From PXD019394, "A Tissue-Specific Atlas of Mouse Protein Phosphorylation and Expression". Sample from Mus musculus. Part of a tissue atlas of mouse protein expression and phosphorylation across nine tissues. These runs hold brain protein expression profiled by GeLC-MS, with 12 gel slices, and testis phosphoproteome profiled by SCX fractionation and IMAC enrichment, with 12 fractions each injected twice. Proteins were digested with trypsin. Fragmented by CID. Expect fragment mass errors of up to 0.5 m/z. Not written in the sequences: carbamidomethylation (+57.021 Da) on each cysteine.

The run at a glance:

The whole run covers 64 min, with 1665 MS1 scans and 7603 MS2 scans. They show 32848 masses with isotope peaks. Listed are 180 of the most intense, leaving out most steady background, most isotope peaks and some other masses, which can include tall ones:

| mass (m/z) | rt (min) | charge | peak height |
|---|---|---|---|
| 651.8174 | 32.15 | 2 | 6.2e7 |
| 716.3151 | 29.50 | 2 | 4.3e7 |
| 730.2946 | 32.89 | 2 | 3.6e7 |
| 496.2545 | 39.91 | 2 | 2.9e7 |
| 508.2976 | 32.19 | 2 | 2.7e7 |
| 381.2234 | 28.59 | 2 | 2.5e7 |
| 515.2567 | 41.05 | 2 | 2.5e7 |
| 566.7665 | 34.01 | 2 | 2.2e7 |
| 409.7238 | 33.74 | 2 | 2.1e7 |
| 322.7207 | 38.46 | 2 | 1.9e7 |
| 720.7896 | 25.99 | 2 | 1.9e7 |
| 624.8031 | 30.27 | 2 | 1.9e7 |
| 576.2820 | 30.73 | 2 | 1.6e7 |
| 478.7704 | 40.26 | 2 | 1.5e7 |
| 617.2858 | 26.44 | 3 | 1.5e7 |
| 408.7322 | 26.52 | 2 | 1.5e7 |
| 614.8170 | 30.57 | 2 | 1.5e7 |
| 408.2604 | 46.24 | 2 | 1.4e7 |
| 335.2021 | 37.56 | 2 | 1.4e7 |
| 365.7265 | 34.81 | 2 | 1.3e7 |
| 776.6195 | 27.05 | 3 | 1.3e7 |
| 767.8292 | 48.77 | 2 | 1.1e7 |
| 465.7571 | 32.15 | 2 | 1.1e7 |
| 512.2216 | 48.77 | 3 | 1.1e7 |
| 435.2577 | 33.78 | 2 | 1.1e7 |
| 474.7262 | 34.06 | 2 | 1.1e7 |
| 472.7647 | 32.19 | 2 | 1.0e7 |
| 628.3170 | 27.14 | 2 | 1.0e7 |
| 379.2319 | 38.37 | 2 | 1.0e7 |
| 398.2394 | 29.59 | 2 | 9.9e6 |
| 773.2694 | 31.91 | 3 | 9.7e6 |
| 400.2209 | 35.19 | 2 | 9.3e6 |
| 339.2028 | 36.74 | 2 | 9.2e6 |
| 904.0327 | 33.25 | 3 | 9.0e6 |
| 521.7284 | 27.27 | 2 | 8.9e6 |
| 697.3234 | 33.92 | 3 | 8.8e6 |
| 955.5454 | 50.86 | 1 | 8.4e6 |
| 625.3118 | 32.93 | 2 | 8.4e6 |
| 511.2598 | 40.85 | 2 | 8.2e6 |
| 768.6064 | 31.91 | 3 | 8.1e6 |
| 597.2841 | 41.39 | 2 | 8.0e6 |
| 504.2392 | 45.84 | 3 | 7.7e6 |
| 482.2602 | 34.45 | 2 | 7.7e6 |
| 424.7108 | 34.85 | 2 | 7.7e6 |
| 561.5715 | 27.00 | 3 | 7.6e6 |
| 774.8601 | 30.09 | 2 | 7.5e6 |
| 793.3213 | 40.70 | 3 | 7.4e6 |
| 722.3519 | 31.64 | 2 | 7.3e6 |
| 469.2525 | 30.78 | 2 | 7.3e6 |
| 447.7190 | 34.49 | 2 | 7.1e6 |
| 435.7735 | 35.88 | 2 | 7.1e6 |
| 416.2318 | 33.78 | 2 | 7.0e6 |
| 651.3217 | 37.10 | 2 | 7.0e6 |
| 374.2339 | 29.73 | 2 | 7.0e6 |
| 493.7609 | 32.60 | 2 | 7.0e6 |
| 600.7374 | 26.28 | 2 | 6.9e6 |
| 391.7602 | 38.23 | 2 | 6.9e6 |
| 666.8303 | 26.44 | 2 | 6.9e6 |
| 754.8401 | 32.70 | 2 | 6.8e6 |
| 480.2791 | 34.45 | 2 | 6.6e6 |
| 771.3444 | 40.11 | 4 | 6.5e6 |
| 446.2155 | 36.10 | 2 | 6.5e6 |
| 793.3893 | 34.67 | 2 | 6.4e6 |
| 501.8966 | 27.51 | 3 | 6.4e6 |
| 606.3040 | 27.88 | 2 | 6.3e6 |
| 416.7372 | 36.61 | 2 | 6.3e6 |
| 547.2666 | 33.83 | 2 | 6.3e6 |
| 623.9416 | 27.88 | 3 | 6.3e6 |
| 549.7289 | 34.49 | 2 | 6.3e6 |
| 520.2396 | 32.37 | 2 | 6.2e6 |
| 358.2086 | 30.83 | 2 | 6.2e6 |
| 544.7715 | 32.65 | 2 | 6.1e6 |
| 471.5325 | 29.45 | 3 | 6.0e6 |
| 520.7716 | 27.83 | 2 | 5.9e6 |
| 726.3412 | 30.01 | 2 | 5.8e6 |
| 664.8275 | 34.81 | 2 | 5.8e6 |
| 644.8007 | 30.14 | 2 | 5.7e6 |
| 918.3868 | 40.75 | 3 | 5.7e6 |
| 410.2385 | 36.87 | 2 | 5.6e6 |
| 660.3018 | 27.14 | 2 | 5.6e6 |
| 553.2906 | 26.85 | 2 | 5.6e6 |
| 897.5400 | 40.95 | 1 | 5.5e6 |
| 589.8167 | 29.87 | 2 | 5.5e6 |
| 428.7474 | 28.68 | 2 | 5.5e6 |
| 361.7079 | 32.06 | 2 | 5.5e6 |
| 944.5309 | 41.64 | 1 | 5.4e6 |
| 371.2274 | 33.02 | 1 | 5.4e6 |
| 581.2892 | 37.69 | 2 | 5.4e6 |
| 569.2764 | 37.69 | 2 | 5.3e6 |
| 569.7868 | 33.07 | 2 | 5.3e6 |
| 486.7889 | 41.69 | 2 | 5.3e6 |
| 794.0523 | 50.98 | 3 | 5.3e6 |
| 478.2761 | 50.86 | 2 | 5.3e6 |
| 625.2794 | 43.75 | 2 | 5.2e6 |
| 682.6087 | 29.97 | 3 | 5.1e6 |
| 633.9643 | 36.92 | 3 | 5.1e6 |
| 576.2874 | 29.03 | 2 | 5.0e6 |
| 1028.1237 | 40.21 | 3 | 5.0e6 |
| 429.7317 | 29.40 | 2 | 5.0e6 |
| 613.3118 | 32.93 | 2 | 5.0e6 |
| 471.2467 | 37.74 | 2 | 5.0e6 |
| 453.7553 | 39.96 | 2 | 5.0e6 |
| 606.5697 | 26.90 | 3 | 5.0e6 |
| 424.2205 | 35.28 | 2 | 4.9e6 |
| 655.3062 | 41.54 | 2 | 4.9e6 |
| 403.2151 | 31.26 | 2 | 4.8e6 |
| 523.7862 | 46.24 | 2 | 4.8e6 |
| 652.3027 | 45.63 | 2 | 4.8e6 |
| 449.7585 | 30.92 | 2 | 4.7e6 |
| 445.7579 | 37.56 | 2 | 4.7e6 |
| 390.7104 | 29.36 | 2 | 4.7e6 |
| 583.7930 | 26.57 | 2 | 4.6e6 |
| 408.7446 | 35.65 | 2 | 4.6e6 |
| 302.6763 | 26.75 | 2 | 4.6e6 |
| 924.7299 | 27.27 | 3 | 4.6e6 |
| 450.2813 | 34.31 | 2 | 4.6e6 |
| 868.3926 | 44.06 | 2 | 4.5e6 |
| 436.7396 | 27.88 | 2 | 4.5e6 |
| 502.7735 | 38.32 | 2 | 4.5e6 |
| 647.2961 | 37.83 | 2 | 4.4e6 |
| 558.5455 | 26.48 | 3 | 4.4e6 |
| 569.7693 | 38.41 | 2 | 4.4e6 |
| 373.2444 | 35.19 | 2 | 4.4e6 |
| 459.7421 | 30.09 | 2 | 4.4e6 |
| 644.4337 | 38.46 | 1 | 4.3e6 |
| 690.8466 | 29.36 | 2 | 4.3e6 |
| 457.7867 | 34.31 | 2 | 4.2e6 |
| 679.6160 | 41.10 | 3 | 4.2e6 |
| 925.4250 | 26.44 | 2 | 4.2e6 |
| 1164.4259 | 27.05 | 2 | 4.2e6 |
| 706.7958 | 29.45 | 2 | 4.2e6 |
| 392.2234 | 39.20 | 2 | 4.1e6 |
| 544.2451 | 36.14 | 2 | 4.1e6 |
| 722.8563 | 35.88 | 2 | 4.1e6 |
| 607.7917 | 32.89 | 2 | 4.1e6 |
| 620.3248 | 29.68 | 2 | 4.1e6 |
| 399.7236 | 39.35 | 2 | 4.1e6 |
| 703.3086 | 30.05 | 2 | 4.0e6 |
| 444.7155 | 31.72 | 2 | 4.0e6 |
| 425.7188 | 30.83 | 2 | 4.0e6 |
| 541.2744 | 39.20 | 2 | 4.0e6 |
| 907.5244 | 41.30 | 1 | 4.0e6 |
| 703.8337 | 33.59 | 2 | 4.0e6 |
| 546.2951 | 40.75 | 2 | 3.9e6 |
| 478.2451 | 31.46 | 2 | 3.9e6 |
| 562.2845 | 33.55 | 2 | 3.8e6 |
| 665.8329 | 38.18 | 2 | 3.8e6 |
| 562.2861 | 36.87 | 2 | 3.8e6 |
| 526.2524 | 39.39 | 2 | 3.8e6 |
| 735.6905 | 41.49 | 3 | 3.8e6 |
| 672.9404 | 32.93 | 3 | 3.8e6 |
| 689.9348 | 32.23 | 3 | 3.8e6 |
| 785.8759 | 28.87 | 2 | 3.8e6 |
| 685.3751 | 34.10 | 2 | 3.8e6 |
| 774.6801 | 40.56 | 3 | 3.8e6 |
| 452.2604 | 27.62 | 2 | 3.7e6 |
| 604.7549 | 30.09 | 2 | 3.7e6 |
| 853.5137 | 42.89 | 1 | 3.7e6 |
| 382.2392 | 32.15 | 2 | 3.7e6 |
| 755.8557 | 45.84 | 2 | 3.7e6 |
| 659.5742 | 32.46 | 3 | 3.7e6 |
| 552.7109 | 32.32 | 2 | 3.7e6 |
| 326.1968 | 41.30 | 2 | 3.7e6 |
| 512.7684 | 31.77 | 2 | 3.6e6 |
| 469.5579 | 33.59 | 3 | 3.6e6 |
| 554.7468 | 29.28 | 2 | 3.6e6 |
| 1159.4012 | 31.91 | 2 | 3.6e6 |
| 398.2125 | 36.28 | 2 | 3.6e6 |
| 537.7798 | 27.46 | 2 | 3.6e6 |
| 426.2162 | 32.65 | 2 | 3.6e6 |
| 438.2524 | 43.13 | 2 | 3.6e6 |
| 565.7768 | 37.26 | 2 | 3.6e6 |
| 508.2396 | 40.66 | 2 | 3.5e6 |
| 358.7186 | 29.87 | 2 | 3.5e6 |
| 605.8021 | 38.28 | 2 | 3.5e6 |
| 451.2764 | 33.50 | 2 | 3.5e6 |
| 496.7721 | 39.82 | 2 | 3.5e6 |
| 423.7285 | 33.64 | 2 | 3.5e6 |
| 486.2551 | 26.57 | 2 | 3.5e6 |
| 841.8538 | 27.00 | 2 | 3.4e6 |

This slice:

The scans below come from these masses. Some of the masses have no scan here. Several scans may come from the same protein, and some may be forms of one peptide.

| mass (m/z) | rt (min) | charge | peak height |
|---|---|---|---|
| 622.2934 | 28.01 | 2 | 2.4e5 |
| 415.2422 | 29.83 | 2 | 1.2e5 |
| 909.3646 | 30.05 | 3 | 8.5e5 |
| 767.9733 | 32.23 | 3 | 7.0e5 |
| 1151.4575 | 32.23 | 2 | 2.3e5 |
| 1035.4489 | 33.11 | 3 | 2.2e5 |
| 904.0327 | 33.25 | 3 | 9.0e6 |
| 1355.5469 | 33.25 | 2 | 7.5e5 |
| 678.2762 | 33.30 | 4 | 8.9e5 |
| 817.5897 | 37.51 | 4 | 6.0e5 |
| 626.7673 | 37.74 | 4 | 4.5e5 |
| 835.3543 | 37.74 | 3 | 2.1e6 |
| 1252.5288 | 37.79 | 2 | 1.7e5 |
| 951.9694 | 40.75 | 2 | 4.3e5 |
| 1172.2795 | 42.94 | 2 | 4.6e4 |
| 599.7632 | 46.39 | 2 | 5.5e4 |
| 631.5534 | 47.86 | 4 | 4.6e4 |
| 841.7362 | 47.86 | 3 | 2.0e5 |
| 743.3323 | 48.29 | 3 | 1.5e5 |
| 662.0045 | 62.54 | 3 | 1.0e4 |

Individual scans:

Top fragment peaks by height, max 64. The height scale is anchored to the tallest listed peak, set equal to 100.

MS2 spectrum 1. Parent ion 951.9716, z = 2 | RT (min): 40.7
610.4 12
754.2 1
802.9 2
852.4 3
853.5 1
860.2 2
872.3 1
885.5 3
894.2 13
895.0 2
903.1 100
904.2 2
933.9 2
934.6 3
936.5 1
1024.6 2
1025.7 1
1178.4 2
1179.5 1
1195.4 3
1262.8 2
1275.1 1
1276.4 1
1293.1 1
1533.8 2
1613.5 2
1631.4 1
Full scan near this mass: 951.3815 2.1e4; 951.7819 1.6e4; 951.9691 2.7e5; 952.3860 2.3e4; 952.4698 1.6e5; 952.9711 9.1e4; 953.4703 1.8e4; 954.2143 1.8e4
Assigned peaks: 610.4 (y5) | 802.9 (y15++) | 852.4 (y7) | 853.5 (y7 M+1) | 903.1 (prec-H3PO4++) | 1024.6 (y9) | 1025.7 (y9 M+1) | 1195.4 (b13-H3PO4) | 1533.8 (b16-H3PO4)
Rank 1: AINGPTSAS[Phospho]GDEIPKLPR - 60%; AINGPTS[Phospho]ASGDEIPKLPR - 20%; AINGPT[Phospho]SASGDEIPKLPR - 5%
Protein: RNA-binding protein FXR1 (Fxr1, Q61584)

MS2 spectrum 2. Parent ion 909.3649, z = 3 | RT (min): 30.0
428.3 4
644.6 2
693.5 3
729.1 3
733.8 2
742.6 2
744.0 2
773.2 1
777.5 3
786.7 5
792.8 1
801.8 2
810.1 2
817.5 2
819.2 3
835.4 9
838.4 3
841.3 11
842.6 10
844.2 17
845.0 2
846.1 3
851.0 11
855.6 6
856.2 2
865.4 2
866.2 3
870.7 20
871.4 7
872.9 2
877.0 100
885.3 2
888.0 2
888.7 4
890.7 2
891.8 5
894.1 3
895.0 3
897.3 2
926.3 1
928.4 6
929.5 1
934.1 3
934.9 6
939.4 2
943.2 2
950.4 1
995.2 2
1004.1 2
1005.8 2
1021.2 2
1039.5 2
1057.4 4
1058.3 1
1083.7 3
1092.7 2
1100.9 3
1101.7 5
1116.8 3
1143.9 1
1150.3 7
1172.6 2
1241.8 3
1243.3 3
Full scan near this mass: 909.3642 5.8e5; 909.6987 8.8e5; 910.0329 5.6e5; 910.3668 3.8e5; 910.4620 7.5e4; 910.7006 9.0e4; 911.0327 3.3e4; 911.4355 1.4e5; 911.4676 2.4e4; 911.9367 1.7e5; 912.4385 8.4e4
Assigned peaks: 428.3 (y4) | 744.0 (y15++) | 835.4 (b14++) | 841.3 (y9) | 851.0 (b15-H3PO4++) | 866.2 (b8-H3PO4) | 877.0 (prec-H3PO4+++) | 928.4 (y10) | 929.5 (y10 M+1) | 1039.5 (y11-H2O) | 1057.4 (y11) | 1058.3 (y11 M+1) | 1100.9 (b21-H3PO4++) | 1172.6 (y12)
Rank 1: LS[Phospho]KS[Phospho]GSEDEM[Oxidation]KDADESPGSGDAPLK - 40%; LS[Phospho]KSGS[Phospho]EDEM[Oxidation]KDADESPGSGDAPLK - 30%; LSKS[Phospho]GS[Phospho]EDEM[Oxidation]KDADESPGSGDAPLK - 25%
Protein: Calmegin (Clgn, P52194)

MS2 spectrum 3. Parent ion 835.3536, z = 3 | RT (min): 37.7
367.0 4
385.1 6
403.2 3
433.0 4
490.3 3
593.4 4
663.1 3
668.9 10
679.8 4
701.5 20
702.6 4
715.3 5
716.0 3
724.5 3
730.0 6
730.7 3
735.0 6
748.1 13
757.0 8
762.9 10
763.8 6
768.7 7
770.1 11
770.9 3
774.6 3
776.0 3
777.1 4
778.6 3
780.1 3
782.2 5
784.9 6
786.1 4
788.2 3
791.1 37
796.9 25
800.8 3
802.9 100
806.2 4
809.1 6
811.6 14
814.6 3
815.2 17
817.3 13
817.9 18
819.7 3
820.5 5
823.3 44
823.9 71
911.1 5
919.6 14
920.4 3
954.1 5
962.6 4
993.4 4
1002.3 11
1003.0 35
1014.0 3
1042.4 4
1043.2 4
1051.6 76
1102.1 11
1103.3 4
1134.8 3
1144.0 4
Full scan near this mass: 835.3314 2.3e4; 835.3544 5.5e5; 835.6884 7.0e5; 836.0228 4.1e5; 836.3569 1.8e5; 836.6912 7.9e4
Assigned peaks: 403.2 (b4) | 593.4 (y4) | 668.9 (y17-H3PO4+++ or y16+++) | 679.8 (y11++) | 701.5 (y17+++) | 802.9 (prec-H3PO4+++) | 820.5 (y13++) | 919.6 (y15++) | 1003.0 (y16++) | 1014.0 (b18++) | 1051.6 (y17++) | 1102.1 (y18++)
Rank 1: LSTTPS[Phospho]PTNS[Phospho]LHEDGVDDFRR - 85%; LSTTPS[Phospho]PT[Phospho]NSLHEDGVDDFRR - 10%
Protein: TOX high mobility group box family member 4 (Tox4, Q8BU11)

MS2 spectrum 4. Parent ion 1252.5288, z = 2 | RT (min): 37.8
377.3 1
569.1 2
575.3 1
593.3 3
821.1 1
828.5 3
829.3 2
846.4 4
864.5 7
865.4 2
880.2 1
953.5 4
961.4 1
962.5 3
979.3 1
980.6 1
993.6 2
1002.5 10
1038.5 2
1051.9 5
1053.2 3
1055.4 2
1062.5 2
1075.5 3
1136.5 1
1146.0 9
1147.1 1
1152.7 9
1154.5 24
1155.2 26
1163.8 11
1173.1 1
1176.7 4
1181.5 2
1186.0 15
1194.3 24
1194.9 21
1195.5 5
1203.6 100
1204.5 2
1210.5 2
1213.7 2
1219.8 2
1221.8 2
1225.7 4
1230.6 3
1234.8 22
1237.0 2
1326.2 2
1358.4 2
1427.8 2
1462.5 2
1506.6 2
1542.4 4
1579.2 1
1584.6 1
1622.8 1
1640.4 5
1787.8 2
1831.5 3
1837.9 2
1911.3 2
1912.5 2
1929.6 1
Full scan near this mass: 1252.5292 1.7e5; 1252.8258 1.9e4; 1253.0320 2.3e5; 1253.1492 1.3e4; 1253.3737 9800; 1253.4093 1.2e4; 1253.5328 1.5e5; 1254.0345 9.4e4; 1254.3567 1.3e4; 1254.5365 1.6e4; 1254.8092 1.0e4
Assigned peaks: 569.1 (b6-H3PO4) | 593.3 (y4) | 846.4 (y7-H2O) | 864.5 (y7) | 1002.5 (y17-H3PO4++) | 1053.2 (y18-H3PO4++) | 1146.0 (b10) | 1147.1 (b10 M+1) | 1152.7 (y19++) | 1203.6 (prec-H3PO4++) | 1542.4 (b14-H3PO4) | 1640.4 (b14) | 1837.9 (y15)
Rank 1: LSTTPS[Phospho]PTNS[Phospho]LHEDGVDDFRR - 60%; LSTTPS[Phospho]PT[Phospho]NSLHEDGVDDFRR - 25%
Protein: TOX high mobility group box family member 4 (Tox4, Q8BU11)

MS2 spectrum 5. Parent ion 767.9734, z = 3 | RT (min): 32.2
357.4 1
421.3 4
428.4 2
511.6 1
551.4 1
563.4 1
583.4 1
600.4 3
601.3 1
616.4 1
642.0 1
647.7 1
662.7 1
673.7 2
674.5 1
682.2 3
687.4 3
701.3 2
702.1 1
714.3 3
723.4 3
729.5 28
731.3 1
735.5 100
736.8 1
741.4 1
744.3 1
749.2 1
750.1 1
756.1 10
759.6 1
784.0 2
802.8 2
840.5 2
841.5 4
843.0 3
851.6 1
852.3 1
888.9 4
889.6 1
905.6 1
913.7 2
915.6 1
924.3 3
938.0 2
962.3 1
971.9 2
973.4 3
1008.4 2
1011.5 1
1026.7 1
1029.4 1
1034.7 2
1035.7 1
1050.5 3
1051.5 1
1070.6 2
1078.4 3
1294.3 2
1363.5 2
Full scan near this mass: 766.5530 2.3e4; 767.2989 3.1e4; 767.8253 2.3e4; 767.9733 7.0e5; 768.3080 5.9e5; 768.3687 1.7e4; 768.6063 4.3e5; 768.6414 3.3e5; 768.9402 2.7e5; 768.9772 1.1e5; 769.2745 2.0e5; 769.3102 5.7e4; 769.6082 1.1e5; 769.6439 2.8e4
Assigned peaks: 421.3 (y9++) | 600.4 (y6) | 601.3 (y6 M+1) | 682.2 (b13-H3PO4++) | 687.4 (y7) | 735.5 (prec-H3PO4+++) | 784.0 (y15++) | 802.8 (b16-H3PO4++) | 840.5 (y16-H2O++) | 841.5 (y9) | 843.0 (b16-H2O++) | 888.9 (b18-H3PO4++) | 924.3 (b19-H3PO4++) | 1050.5 (b10) | 1051.5 (b10 M+1) | 1078.4 (b21++) | 1363.5 (b13-H3PO4)
Rank 1: SGSEDEMKDADES[Phospho]PGSGDAPLK - 99%
Protein: Calmegin (Clgn, P52194)

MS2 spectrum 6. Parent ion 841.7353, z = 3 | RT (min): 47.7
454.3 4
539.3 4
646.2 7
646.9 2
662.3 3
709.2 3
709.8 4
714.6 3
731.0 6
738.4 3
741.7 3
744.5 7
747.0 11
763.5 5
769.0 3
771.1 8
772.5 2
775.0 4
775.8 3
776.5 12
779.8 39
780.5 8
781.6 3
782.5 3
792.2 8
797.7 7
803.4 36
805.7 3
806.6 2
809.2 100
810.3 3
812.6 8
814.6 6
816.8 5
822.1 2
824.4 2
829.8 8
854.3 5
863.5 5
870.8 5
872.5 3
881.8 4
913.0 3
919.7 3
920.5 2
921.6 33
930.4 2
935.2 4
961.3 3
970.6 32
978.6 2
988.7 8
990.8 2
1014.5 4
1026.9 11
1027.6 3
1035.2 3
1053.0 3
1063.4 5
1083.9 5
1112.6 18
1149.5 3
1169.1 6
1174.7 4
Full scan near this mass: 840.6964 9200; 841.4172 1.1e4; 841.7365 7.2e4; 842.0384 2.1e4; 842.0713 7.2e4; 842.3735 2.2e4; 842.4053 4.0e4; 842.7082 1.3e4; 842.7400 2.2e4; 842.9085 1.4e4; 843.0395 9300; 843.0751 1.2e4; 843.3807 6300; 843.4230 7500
Assigned peaks: 744.5 (y6) | 779.8 (y13++ or y20+++) | 809.2 (prec-H3PO4+++) | 863.5 (y14++) | 921.6 (y16-H3PO4++) | 970.6 (y16++) | 988.7 (b18++) | 1026.9 (y17++) | 1112.6 (y19++) | 1169.1 (y20++)
Rank 1: VSIGNITLS[Phospho]PAVSRHS[Phospho]PVQMNR - 85%; VSIGNITLS[Phospho]PAVS[Phospho]RHSPVQMNR - 10%
Protein: F-BAR domain only protein 2 (Fcho2, Q3UQN2)

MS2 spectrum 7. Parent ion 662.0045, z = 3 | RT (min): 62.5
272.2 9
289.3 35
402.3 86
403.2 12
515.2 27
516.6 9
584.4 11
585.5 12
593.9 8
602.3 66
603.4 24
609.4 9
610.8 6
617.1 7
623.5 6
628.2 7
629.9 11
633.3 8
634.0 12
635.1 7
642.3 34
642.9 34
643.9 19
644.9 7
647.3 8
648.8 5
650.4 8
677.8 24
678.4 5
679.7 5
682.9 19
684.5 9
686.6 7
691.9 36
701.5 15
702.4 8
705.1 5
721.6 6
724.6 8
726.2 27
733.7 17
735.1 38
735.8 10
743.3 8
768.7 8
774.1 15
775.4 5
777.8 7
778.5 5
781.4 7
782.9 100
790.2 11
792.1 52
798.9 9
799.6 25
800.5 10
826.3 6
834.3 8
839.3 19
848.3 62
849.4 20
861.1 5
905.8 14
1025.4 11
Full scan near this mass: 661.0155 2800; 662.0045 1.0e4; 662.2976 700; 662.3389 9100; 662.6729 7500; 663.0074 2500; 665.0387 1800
Assigned peaks: 272.2 (y2-NH3) | 289.3 (y2) | 402.3 (y3) | 403.2 (y3 M+1) | 515.2 (y4) | 602.3 (y5) | 603.4 (y5 M+1) | 609.4 (b5) | 642.3 (b11++) | 678.4 (b6-H2O) | 682.9 (b12-H2O++) | 686.6 (b13-H3PO4++) | 691.9 (b12++) | 701.5 (y6) | 702.4 (y6 M+1) | 735.1 (b13++) | 743.3 (b14-H3PO4++) | 782.9 (b14-H2O++) | 792.1 (b14++) | 799.6 (b15-H3PO4++) | 848.3 (b15++) | 905.8 (b16++) | 1025.4 (b9)
Rank 1: KSS[Phospho]LISSLEEEVSILNR - 40%; KS[Phospho]SLISSLEEEVSILNR - 40%; KSSLIS[Phospho]SLEEEVSILNR - 15%
Protein: Nuclear mitotic apparatus protein 1 (Numa1, E9Q7G0)

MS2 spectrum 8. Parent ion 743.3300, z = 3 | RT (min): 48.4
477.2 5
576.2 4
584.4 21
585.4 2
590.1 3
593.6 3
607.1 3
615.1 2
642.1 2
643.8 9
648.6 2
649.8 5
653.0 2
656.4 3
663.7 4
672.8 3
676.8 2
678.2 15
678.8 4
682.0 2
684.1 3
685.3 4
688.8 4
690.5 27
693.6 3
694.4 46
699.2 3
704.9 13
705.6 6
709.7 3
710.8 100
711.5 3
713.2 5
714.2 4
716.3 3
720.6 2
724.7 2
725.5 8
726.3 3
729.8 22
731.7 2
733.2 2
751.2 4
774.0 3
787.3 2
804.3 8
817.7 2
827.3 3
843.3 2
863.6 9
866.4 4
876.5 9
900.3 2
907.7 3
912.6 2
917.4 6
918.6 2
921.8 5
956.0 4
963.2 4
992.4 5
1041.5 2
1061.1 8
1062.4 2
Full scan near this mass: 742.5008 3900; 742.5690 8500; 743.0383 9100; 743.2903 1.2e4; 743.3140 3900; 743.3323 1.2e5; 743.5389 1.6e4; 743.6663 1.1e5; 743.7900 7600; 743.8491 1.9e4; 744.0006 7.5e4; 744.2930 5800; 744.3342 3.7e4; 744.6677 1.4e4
Assigned peaks: 477.2 (y4) | 584.4 (y10++) | 607.1 (b11-H3PO4++) | 643.8 (y17-H2O+++) | 663.7 (b12-H3PO4++) | 690.5 (y12++) | 694.4 (b18+++) | 710.8 (prec-H3PO4+++) | 751.2 (b7-H3PO4) | 804.3 (y7) | 827.3 (b15-H3PO4++) | 866.4 (y15++) | 876.5 (b15++) | 917.4 (y8) | 918.6 (y8 M+1) | 963.2 (b9-H3PO4) | 992.4 (b18-H3PO4++) | 1061.1 (b9)
Rank 1: S[Phospho]NSQGKS[Phospho]PDLHLLVDVACK - 60%; SNS[Phospho]QGKS[Phospho]PDLHLLVDVACK - 35%
Protein: Heat shock factor protein 5 (Hsf5, Q5ND04)

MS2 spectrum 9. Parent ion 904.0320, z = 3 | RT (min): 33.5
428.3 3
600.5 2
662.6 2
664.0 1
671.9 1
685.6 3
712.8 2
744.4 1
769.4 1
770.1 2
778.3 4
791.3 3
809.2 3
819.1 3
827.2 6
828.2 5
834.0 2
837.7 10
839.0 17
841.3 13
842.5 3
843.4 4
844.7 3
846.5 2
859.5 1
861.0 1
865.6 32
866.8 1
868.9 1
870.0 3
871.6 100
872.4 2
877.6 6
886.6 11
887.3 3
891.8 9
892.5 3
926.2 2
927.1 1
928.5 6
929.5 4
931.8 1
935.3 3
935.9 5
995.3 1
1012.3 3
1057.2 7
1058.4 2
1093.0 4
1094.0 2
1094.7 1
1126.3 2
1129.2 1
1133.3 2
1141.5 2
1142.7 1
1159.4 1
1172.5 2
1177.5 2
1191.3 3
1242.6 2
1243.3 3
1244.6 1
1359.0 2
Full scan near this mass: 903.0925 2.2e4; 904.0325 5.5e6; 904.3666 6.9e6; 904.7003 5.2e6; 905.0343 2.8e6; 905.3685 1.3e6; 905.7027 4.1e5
Assigned peaks: 685.6 (b12-H3PO4++) | 778.3 (b14-H3PO4++) | 809.2 (y16++) | 827.2 (b14++) | 837.7 (y23+++) | 841.3 (y9) | 842.5 (y9 M+1) | 871.6 (prec-H3PO4+++) | 886.6 (b16-H3PO4++) | 891.8 (b15++) | 928.5 (y10) | 929.5 (y10 M+1) | 1012.3 (b18++) | 1057.2 (y11) | 1058.4 (y11 M+1) | 1126.3 (b10-H3PO4) | 1191.3 (y22++) | 1243.3 (y13)
Rank 1: LSKS[Phospho]GS[Phospho]EDEMKDADESPGSGDAPLK - 65%; LS[Phospho]KS[Phospho]GSEDEMKDADESPGSGDAPLK - 20%; LS[Phospho]KSGS[Phospho]EDEMKDADESPGSGDAPLK - 15%
Protein: Calmegin (Clgn, P52194)

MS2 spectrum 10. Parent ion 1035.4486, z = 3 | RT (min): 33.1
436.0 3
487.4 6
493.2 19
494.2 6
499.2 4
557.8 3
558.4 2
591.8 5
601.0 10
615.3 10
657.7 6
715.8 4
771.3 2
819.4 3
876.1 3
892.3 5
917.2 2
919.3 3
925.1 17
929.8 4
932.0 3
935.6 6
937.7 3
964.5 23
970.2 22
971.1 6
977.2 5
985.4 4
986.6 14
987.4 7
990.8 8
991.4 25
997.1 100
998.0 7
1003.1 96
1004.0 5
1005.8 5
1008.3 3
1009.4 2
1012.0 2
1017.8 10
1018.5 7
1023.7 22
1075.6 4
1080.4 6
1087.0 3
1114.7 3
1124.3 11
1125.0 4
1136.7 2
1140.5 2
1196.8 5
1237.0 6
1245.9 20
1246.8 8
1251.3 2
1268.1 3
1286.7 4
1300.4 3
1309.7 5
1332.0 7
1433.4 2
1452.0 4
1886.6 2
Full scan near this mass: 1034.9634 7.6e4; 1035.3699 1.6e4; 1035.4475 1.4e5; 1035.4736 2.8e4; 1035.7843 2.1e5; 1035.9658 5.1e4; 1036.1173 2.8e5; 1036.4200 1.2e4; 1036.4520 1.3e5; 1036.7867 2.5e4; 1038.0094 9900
Assigned peaks: 487.4 (y4) | 493.2 (y9++) | 601.0 (y11++) | 615.3 (b6) | 876.1 (y16-H3PO4++) | 925.1 (y16++) | 1003.1 (prec-H3PO4+++) | 1080.4 (y19++) | 1124.3 (y20++) | 1196.8 (y23-H3PO4++) | 1245.9 (y23++) | 1309.7 (b25++)
Rank 1: ALEEGDGSVSGSS[Phospho]PRS[Phospho]DISQPASQDGVRR - 35%; ALEEGDGSVS[Phospho]GSSPRS[Phospho]DISQPASQDGVRR - 15%; ALEEGDGS[Phospho]VSGSSPRS[Phospho]DISQPASQDGVRR - 10%; ALEEGDGSVSGSS[Phospho]PRSDIS[Phospho]QPASQDGVRR - 5%
Protein: Formin-binding protein 4 (Fnbp4, Q6ZQ03), if the peptide is right

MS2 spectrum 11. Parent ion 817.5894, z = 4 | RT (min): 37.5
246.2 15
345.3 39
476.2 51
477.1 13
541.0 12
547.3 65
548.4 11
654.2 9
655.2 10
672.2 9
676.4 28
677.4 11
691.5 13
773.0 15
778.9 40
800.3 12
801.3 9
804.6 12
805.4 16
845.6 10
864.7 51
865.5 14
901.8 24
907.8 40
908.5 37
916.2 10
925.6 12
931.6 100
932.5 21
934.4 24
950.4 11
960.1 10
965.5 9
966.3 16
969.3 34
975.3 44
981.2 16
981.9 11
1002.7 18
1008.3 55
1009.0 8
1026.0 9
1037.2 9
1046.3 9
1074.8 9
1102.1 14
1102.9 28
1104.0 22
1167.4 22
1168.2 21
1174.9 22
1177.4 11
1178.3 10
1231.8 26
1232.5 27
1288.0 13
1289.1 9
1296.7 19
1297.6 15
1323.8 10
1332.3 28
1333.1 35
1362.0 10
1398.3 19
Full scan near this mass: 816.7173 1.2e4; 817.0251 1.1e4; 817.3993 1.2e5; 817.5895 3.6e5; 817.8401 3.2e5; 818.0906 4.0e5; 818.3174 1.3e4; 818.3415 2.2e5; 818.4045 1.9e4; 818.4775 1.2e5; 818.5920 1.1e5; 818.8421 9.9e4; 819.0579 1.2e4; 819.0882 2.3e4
Assigned peaks: 246.2 (y2) | 345.3 (y3) | 476.2 (y4) | 477.1 (y4 M+1) | 547.3 (y5) | 548.4 (y5 M+1) | 676.4 (y6) | 677.4 (y6 M+1) | 778.9 (b20+++) | 804.6 (b14-H3PO4++) | 805.4 (y7) | 845.6 (y22+++) | 864.7 (b22+++) | 907.8 (b23+++) | 908.5 (b15-H2O++) | 931.6 (b24+++) | 934.4 (y8) | 975.3 (b25+++) | 981.9 (b16++) | 1008.3 (b26+++) | 1074.8 (b18++) | 1102.9 (b19++) | 1167.4 (b20++) | 1177.4 (y11) | 1178.3 (y11 M+1) | 1296.7 (b22++)
Rank 1: LMKPPS[Phospho]PEHQS[Phospho]PDTQQEGGEEEEAMVAR - 70%; LMKPPSPEHQS[Phospho]PDT[Phospho]QQEGGEEEEAMVAR - 20%; LMKPPS[Phospho]PEHQSPDT[Phospho]QQEGGEEEEAMVAR - 10%
Protein: ATPase MORC2A (Morc2a, Q69ZX6)

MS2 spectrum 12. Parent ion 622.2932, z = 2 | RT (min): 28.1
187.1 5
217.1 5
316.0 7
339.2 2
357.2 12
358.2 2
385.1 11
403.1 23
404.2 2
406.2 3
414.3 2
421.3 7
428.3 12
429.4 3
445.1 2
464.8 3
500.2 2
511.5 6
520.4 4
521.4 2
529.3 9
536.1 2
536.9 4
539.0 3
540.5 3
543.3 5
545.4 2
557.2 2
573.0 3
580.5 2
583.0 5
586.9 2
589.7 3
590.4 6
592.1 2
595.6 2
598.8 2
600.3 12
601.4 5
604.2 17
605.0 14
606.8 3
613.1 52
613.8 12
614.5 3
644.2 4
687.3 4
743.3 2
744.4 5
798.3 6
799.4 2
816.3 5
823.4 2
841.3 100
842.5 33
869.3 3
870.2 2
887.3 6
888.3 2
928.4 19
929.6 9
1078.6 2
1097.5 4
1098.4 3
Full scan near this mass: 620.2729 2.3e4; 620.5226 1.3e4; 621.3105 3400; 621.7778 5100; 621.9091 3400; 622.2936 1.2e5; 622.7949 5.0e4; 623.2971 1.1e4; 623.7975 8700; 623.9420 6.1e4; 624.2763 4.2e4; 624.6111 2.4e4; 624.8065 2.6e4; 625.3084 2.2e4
Relative to scan 5, the neutral mass is about 1058.33 Da lighter. The peaks in common include scan 5's y6, y7, y9 and y9++.
Assigned peaks: 187.1 (b2) | 316.0 (b3) | 339.2 (y3-H2O) | 357.2 (y3) | 358.2 (y3 M+1) | 385.1 (b4-H2O) | 403.1 (b4) | 404.2 (b4 M+1) | 421.3 (y9++) | 428.3 (y4) | 429.4 (y4 M+1) | 464.8 (y10++) | 500.2 (b5) | 529.3 (y11++ or a6) | 543.3 (y5) | 557.2 (b6) | 600.3 (y6) | 601.4 (y6 M+1) | 613.1 (prec-H2O++) | 644.2 (b7) | 687.3 (y7) | 744.4 (y8) | 798.3 (b9-H2O) | 799.4 (b9-H2O M+1) | 816.3 (b9) | 823.4 (y9-H2O) | 841.3 (y9) | 842.5 (y9 M+1) | 869.3 (b10-H2O) | 870.2 (b10-H2O M+1) | 887.3 (b10) | 888.3 (b10 M+1) | 928.4 (y10) | 929.6 (y10 M+1) | 1097.5 (b12) | 1098.4 (b12 M+1)
Rank 1: ADESPGSGDAPLK - 99%
Protein: Calmegin (Clgn, P52194)

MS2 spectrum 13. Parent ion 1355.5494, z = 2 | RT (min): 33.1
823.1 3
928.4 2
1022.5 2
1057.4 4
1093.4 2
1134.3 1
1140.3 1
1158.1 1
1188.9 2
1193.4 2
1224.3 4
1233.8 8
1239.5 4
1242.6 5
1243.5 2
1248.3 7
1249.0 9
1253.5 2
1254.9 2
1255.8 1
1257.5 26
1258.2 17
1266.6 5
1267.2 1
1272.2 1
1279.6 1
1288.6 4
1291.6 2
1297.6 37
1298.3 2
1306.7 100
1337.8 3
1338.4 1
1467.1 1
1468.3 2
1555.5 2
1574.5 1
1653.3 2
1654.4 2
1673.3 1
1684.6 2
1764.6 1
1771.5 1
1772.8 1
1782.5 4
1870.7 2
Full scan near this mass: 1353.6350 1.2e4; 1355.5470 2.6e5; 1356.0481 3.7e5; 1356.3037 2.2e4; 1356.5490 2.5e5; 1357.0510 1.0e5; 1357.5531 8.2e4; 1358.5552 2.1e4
Assigned peaks: 928.4 (y10) | 1057.4 (y11) | 1224.3 (b10) | 1306.7 (prec-H3PO4++) | 1555.5 (b14-H3PO4) | 1684.6 (b15-H3PO4) | 1764.6 (b15-H2O) | 1771.5 (b16-H3PO4) | 1782.5 (b15)
Rank 1: LSKS[Phospho]GS[Phospho]EDEMKDADESPGSGDAPLK - 35%; LS[Phospho]KSGS[Phospho]EDEMKDADESPGSGDAPLK - 30%; LS[Phospho]KS[Phospho]GSEDEMKDADESPGSGDAPLK - 25%
Protein: Calmegin (Clgn, P52194)

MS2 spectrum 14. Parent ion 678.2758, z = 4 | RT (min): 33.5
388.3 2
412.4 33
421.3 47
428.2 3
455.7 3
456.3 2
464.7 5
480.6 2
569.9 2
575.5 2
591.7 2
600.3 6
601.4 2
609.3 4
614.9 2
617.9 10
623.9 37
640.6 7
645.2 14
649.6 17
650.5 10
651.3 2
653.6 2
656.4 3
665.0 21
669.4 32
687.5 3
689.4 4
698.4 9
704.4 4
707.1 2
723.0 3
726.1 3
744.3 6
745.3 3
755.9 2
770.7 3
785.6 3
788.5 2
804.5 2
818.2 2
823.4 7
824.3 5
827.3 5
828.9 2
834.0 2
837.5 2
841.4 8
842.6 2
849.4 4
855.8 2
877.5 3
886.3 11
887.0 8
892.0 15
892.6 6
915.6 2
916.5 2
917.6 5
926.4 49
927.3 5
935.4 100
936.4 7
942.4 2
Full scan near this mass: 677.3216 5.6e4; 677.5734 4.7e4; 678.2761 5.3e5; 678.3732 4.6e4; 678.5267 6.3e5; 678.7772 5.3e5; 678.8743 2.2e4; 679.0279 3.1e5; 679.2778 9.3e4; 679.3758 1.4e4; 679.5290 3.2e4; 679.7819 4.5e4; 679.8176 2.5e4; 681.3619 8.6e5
Assigned peaks: 421.3 (y9++) | 428.2 (y4) | 600.3 (y6) | 601.4 (y6 M+1) | 623.9 (b16+++ or b17-H3PO4+++) | 841.4 (y9) | 886.3 (b16-H3PO4++) | 892.0 (b15++) | 926.4 (b16-H2O++) | 935.4 (b16++)
Rank 1: LS[Phospho]KSGS[Phospho]EDEMKDADESPGSGDAPLK - 25%; LS[Phospho]KS[Phospho]GSEDEMKDADESPGSGDAPLK - 25%; LSKS[Phospho]GS[Phospho]EDEMKDADESPGSGDAPLK - 25%; LSKSGS[Phospho]EDEMKDADES[Phospho]PGSGDAPLK - 15%
Protein: Calmegin (Clgn, P52194)

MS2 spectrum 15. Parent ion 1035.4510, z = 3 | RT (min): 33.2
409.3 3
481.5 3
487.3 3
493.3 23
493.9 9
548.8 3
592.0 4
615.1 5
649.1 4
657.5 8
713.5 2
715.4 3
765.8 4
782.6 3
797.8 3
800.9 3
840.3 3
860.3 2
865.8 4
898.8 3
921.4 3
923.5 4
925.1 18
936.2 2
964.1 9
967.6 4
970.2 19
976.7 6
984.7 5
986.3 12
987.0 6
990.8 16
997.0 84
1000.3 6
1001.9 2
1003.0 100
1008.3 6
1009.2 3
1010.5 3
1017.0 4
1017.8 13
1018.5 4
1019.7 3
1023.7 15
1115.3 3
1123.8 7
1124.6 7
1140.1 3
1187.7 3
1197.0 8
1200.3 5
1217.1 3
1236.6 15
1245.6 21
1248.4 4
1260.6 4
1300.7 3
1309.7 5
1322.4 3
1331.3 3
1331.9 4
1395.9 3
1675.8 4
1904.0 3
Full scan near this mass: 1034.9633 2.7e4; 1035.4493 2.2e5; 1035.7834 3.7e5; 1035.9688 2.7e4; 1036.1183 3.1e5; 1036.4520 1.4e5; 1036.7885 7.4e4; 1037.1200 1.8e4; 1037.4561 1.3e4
Assigned peaks: 409.3 (y7++) | 487.3 (y4) | 493.3 (y9++) | 615.1 (b6) | 657.5 (y12++) | 840.3 (b9-H2O) | 925.1 (y16++) | 967.6 (y9-H2O) | 1003.0 (prec-H3PO4+++) | 1197.0 (y23-H3PO4++) | 1217.1 (y22++) | 1236.6 (y23-H2O++) | 1245.6 (y23++) | 1260.6 (b25-H3PO4++) | 1309.7 (b25++) | 1331.9 (y25++)
Rank 1: ALEEGDGSVSGSS[Phospho]PRS[Phospho]DISQPASQDGVRR - 80%; ALEEGDGSVSGSS[Phospho]PRSDIS[Phospho]QPASQDGVRR - 10%
Protein: Formin-binding protein 4 (Fnbp4, Q6ZQ03)

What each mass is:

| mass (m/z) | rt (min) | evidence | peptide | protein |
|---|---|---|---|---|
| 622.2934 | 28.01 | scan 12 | ADESPGSGDAPLK | Clgn |
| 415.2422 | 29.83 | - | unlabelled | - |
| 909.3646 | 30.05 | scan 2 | LS[Phospho]KS[Phospho]GSEDEM[Oxidation]KDADESPGSGDAPLK (site uncertain) | Clgn |
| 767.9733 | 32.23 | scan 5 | SGSEDEMKDADES[Phospho]PGSGDAPLK | Clgn |
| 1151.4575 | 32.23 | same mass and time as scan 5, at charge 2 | SGSEDEMKDADES[Phospho]PGSGDAPLK | Clgn |
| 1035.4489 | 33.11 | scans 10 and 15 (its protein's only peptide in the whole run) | ALEEGDGSVSGSS[Phospho]PRS[Phospho]DISQPASQDGVRR (site uncertain) | Fnbp4 (rests on one peptide) |
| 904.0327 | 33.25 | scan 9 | LSKS[Phospho]GS[Phospho]EDEMKDADESPGSGDAPLK (site uncertain) | Clgn |
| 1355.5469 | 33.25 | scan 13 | LSKS[Phospho]GS[Phospho]EDEMKDADESPGSGDAPLK (site uncertain) | Clgn |
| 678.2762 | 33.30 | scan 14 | LS[Phospho]KSGS[Phospho]EDEMKDADESPGSGDAPLK (site uncertain) | Clgn |
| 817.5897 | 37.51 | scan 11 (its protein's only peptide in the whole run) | LMKPPS[Phospho]PEHQS[Phospho]PDTQQEGGEEEEAMVAR (site uncertain) | Morc2a (rests on one peptide) |
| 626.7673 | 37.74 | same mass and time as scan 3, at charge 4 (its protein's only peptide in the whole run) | LSTTPS[Phospho]PTNS[Phospho]LHEDGVDDFRR (site uncertain) | Tox4 (rests on one peptide) |
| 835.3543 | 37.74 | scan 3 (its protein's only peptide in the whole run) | LSTTPS[Phospho]PTNS[Phospho]LHEDGVDDFRR (site uncertain) | Tox4 (rests on one peptide) |
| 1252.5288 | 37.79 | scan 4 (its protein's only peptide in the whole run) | LSTTPS[Phospho]PTNS[Phospho]LHEDGVDDFRR (site uncertain) | Tox4 (rests on one peptide) |
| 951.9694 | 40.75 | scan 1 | AINGPTSAS[Phospho]GDEIPKLPR (site uncertain) | Fxr1 |
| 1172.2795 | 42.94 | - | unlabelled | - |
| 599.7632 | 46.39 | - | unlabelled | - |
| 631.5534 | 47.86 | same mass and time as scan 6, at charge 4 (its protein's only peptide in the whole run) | VSIGNITLS[Phospho]PAVSRHS[Phospho]PVQMNR (site uncertain) | Fcho2 (rests on one peptide) |
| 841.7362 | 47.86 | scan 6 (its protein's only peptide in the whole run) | VSIGNITLS[Phospho]PAVSRHS[Phospho]PVQMNR (site uncertain) | Fcho2 (rests on one peptide) |
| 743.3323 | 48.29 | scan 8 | S[Phospho]NSQGKS[Phospho]PDLHLLVDVACK (site uncertain) | Hsf5 |
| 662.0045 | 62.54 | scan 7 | KSS[Phospho]LISSLEEEVSILNR (site uncertain) | Numa1 |

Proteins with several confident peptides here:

- Scans 2, 5, 9, 12, 13 and 14: 3 peptides of Calmegin (Clgn, P52194). These scans cover residues 577-601 of its 611 residues.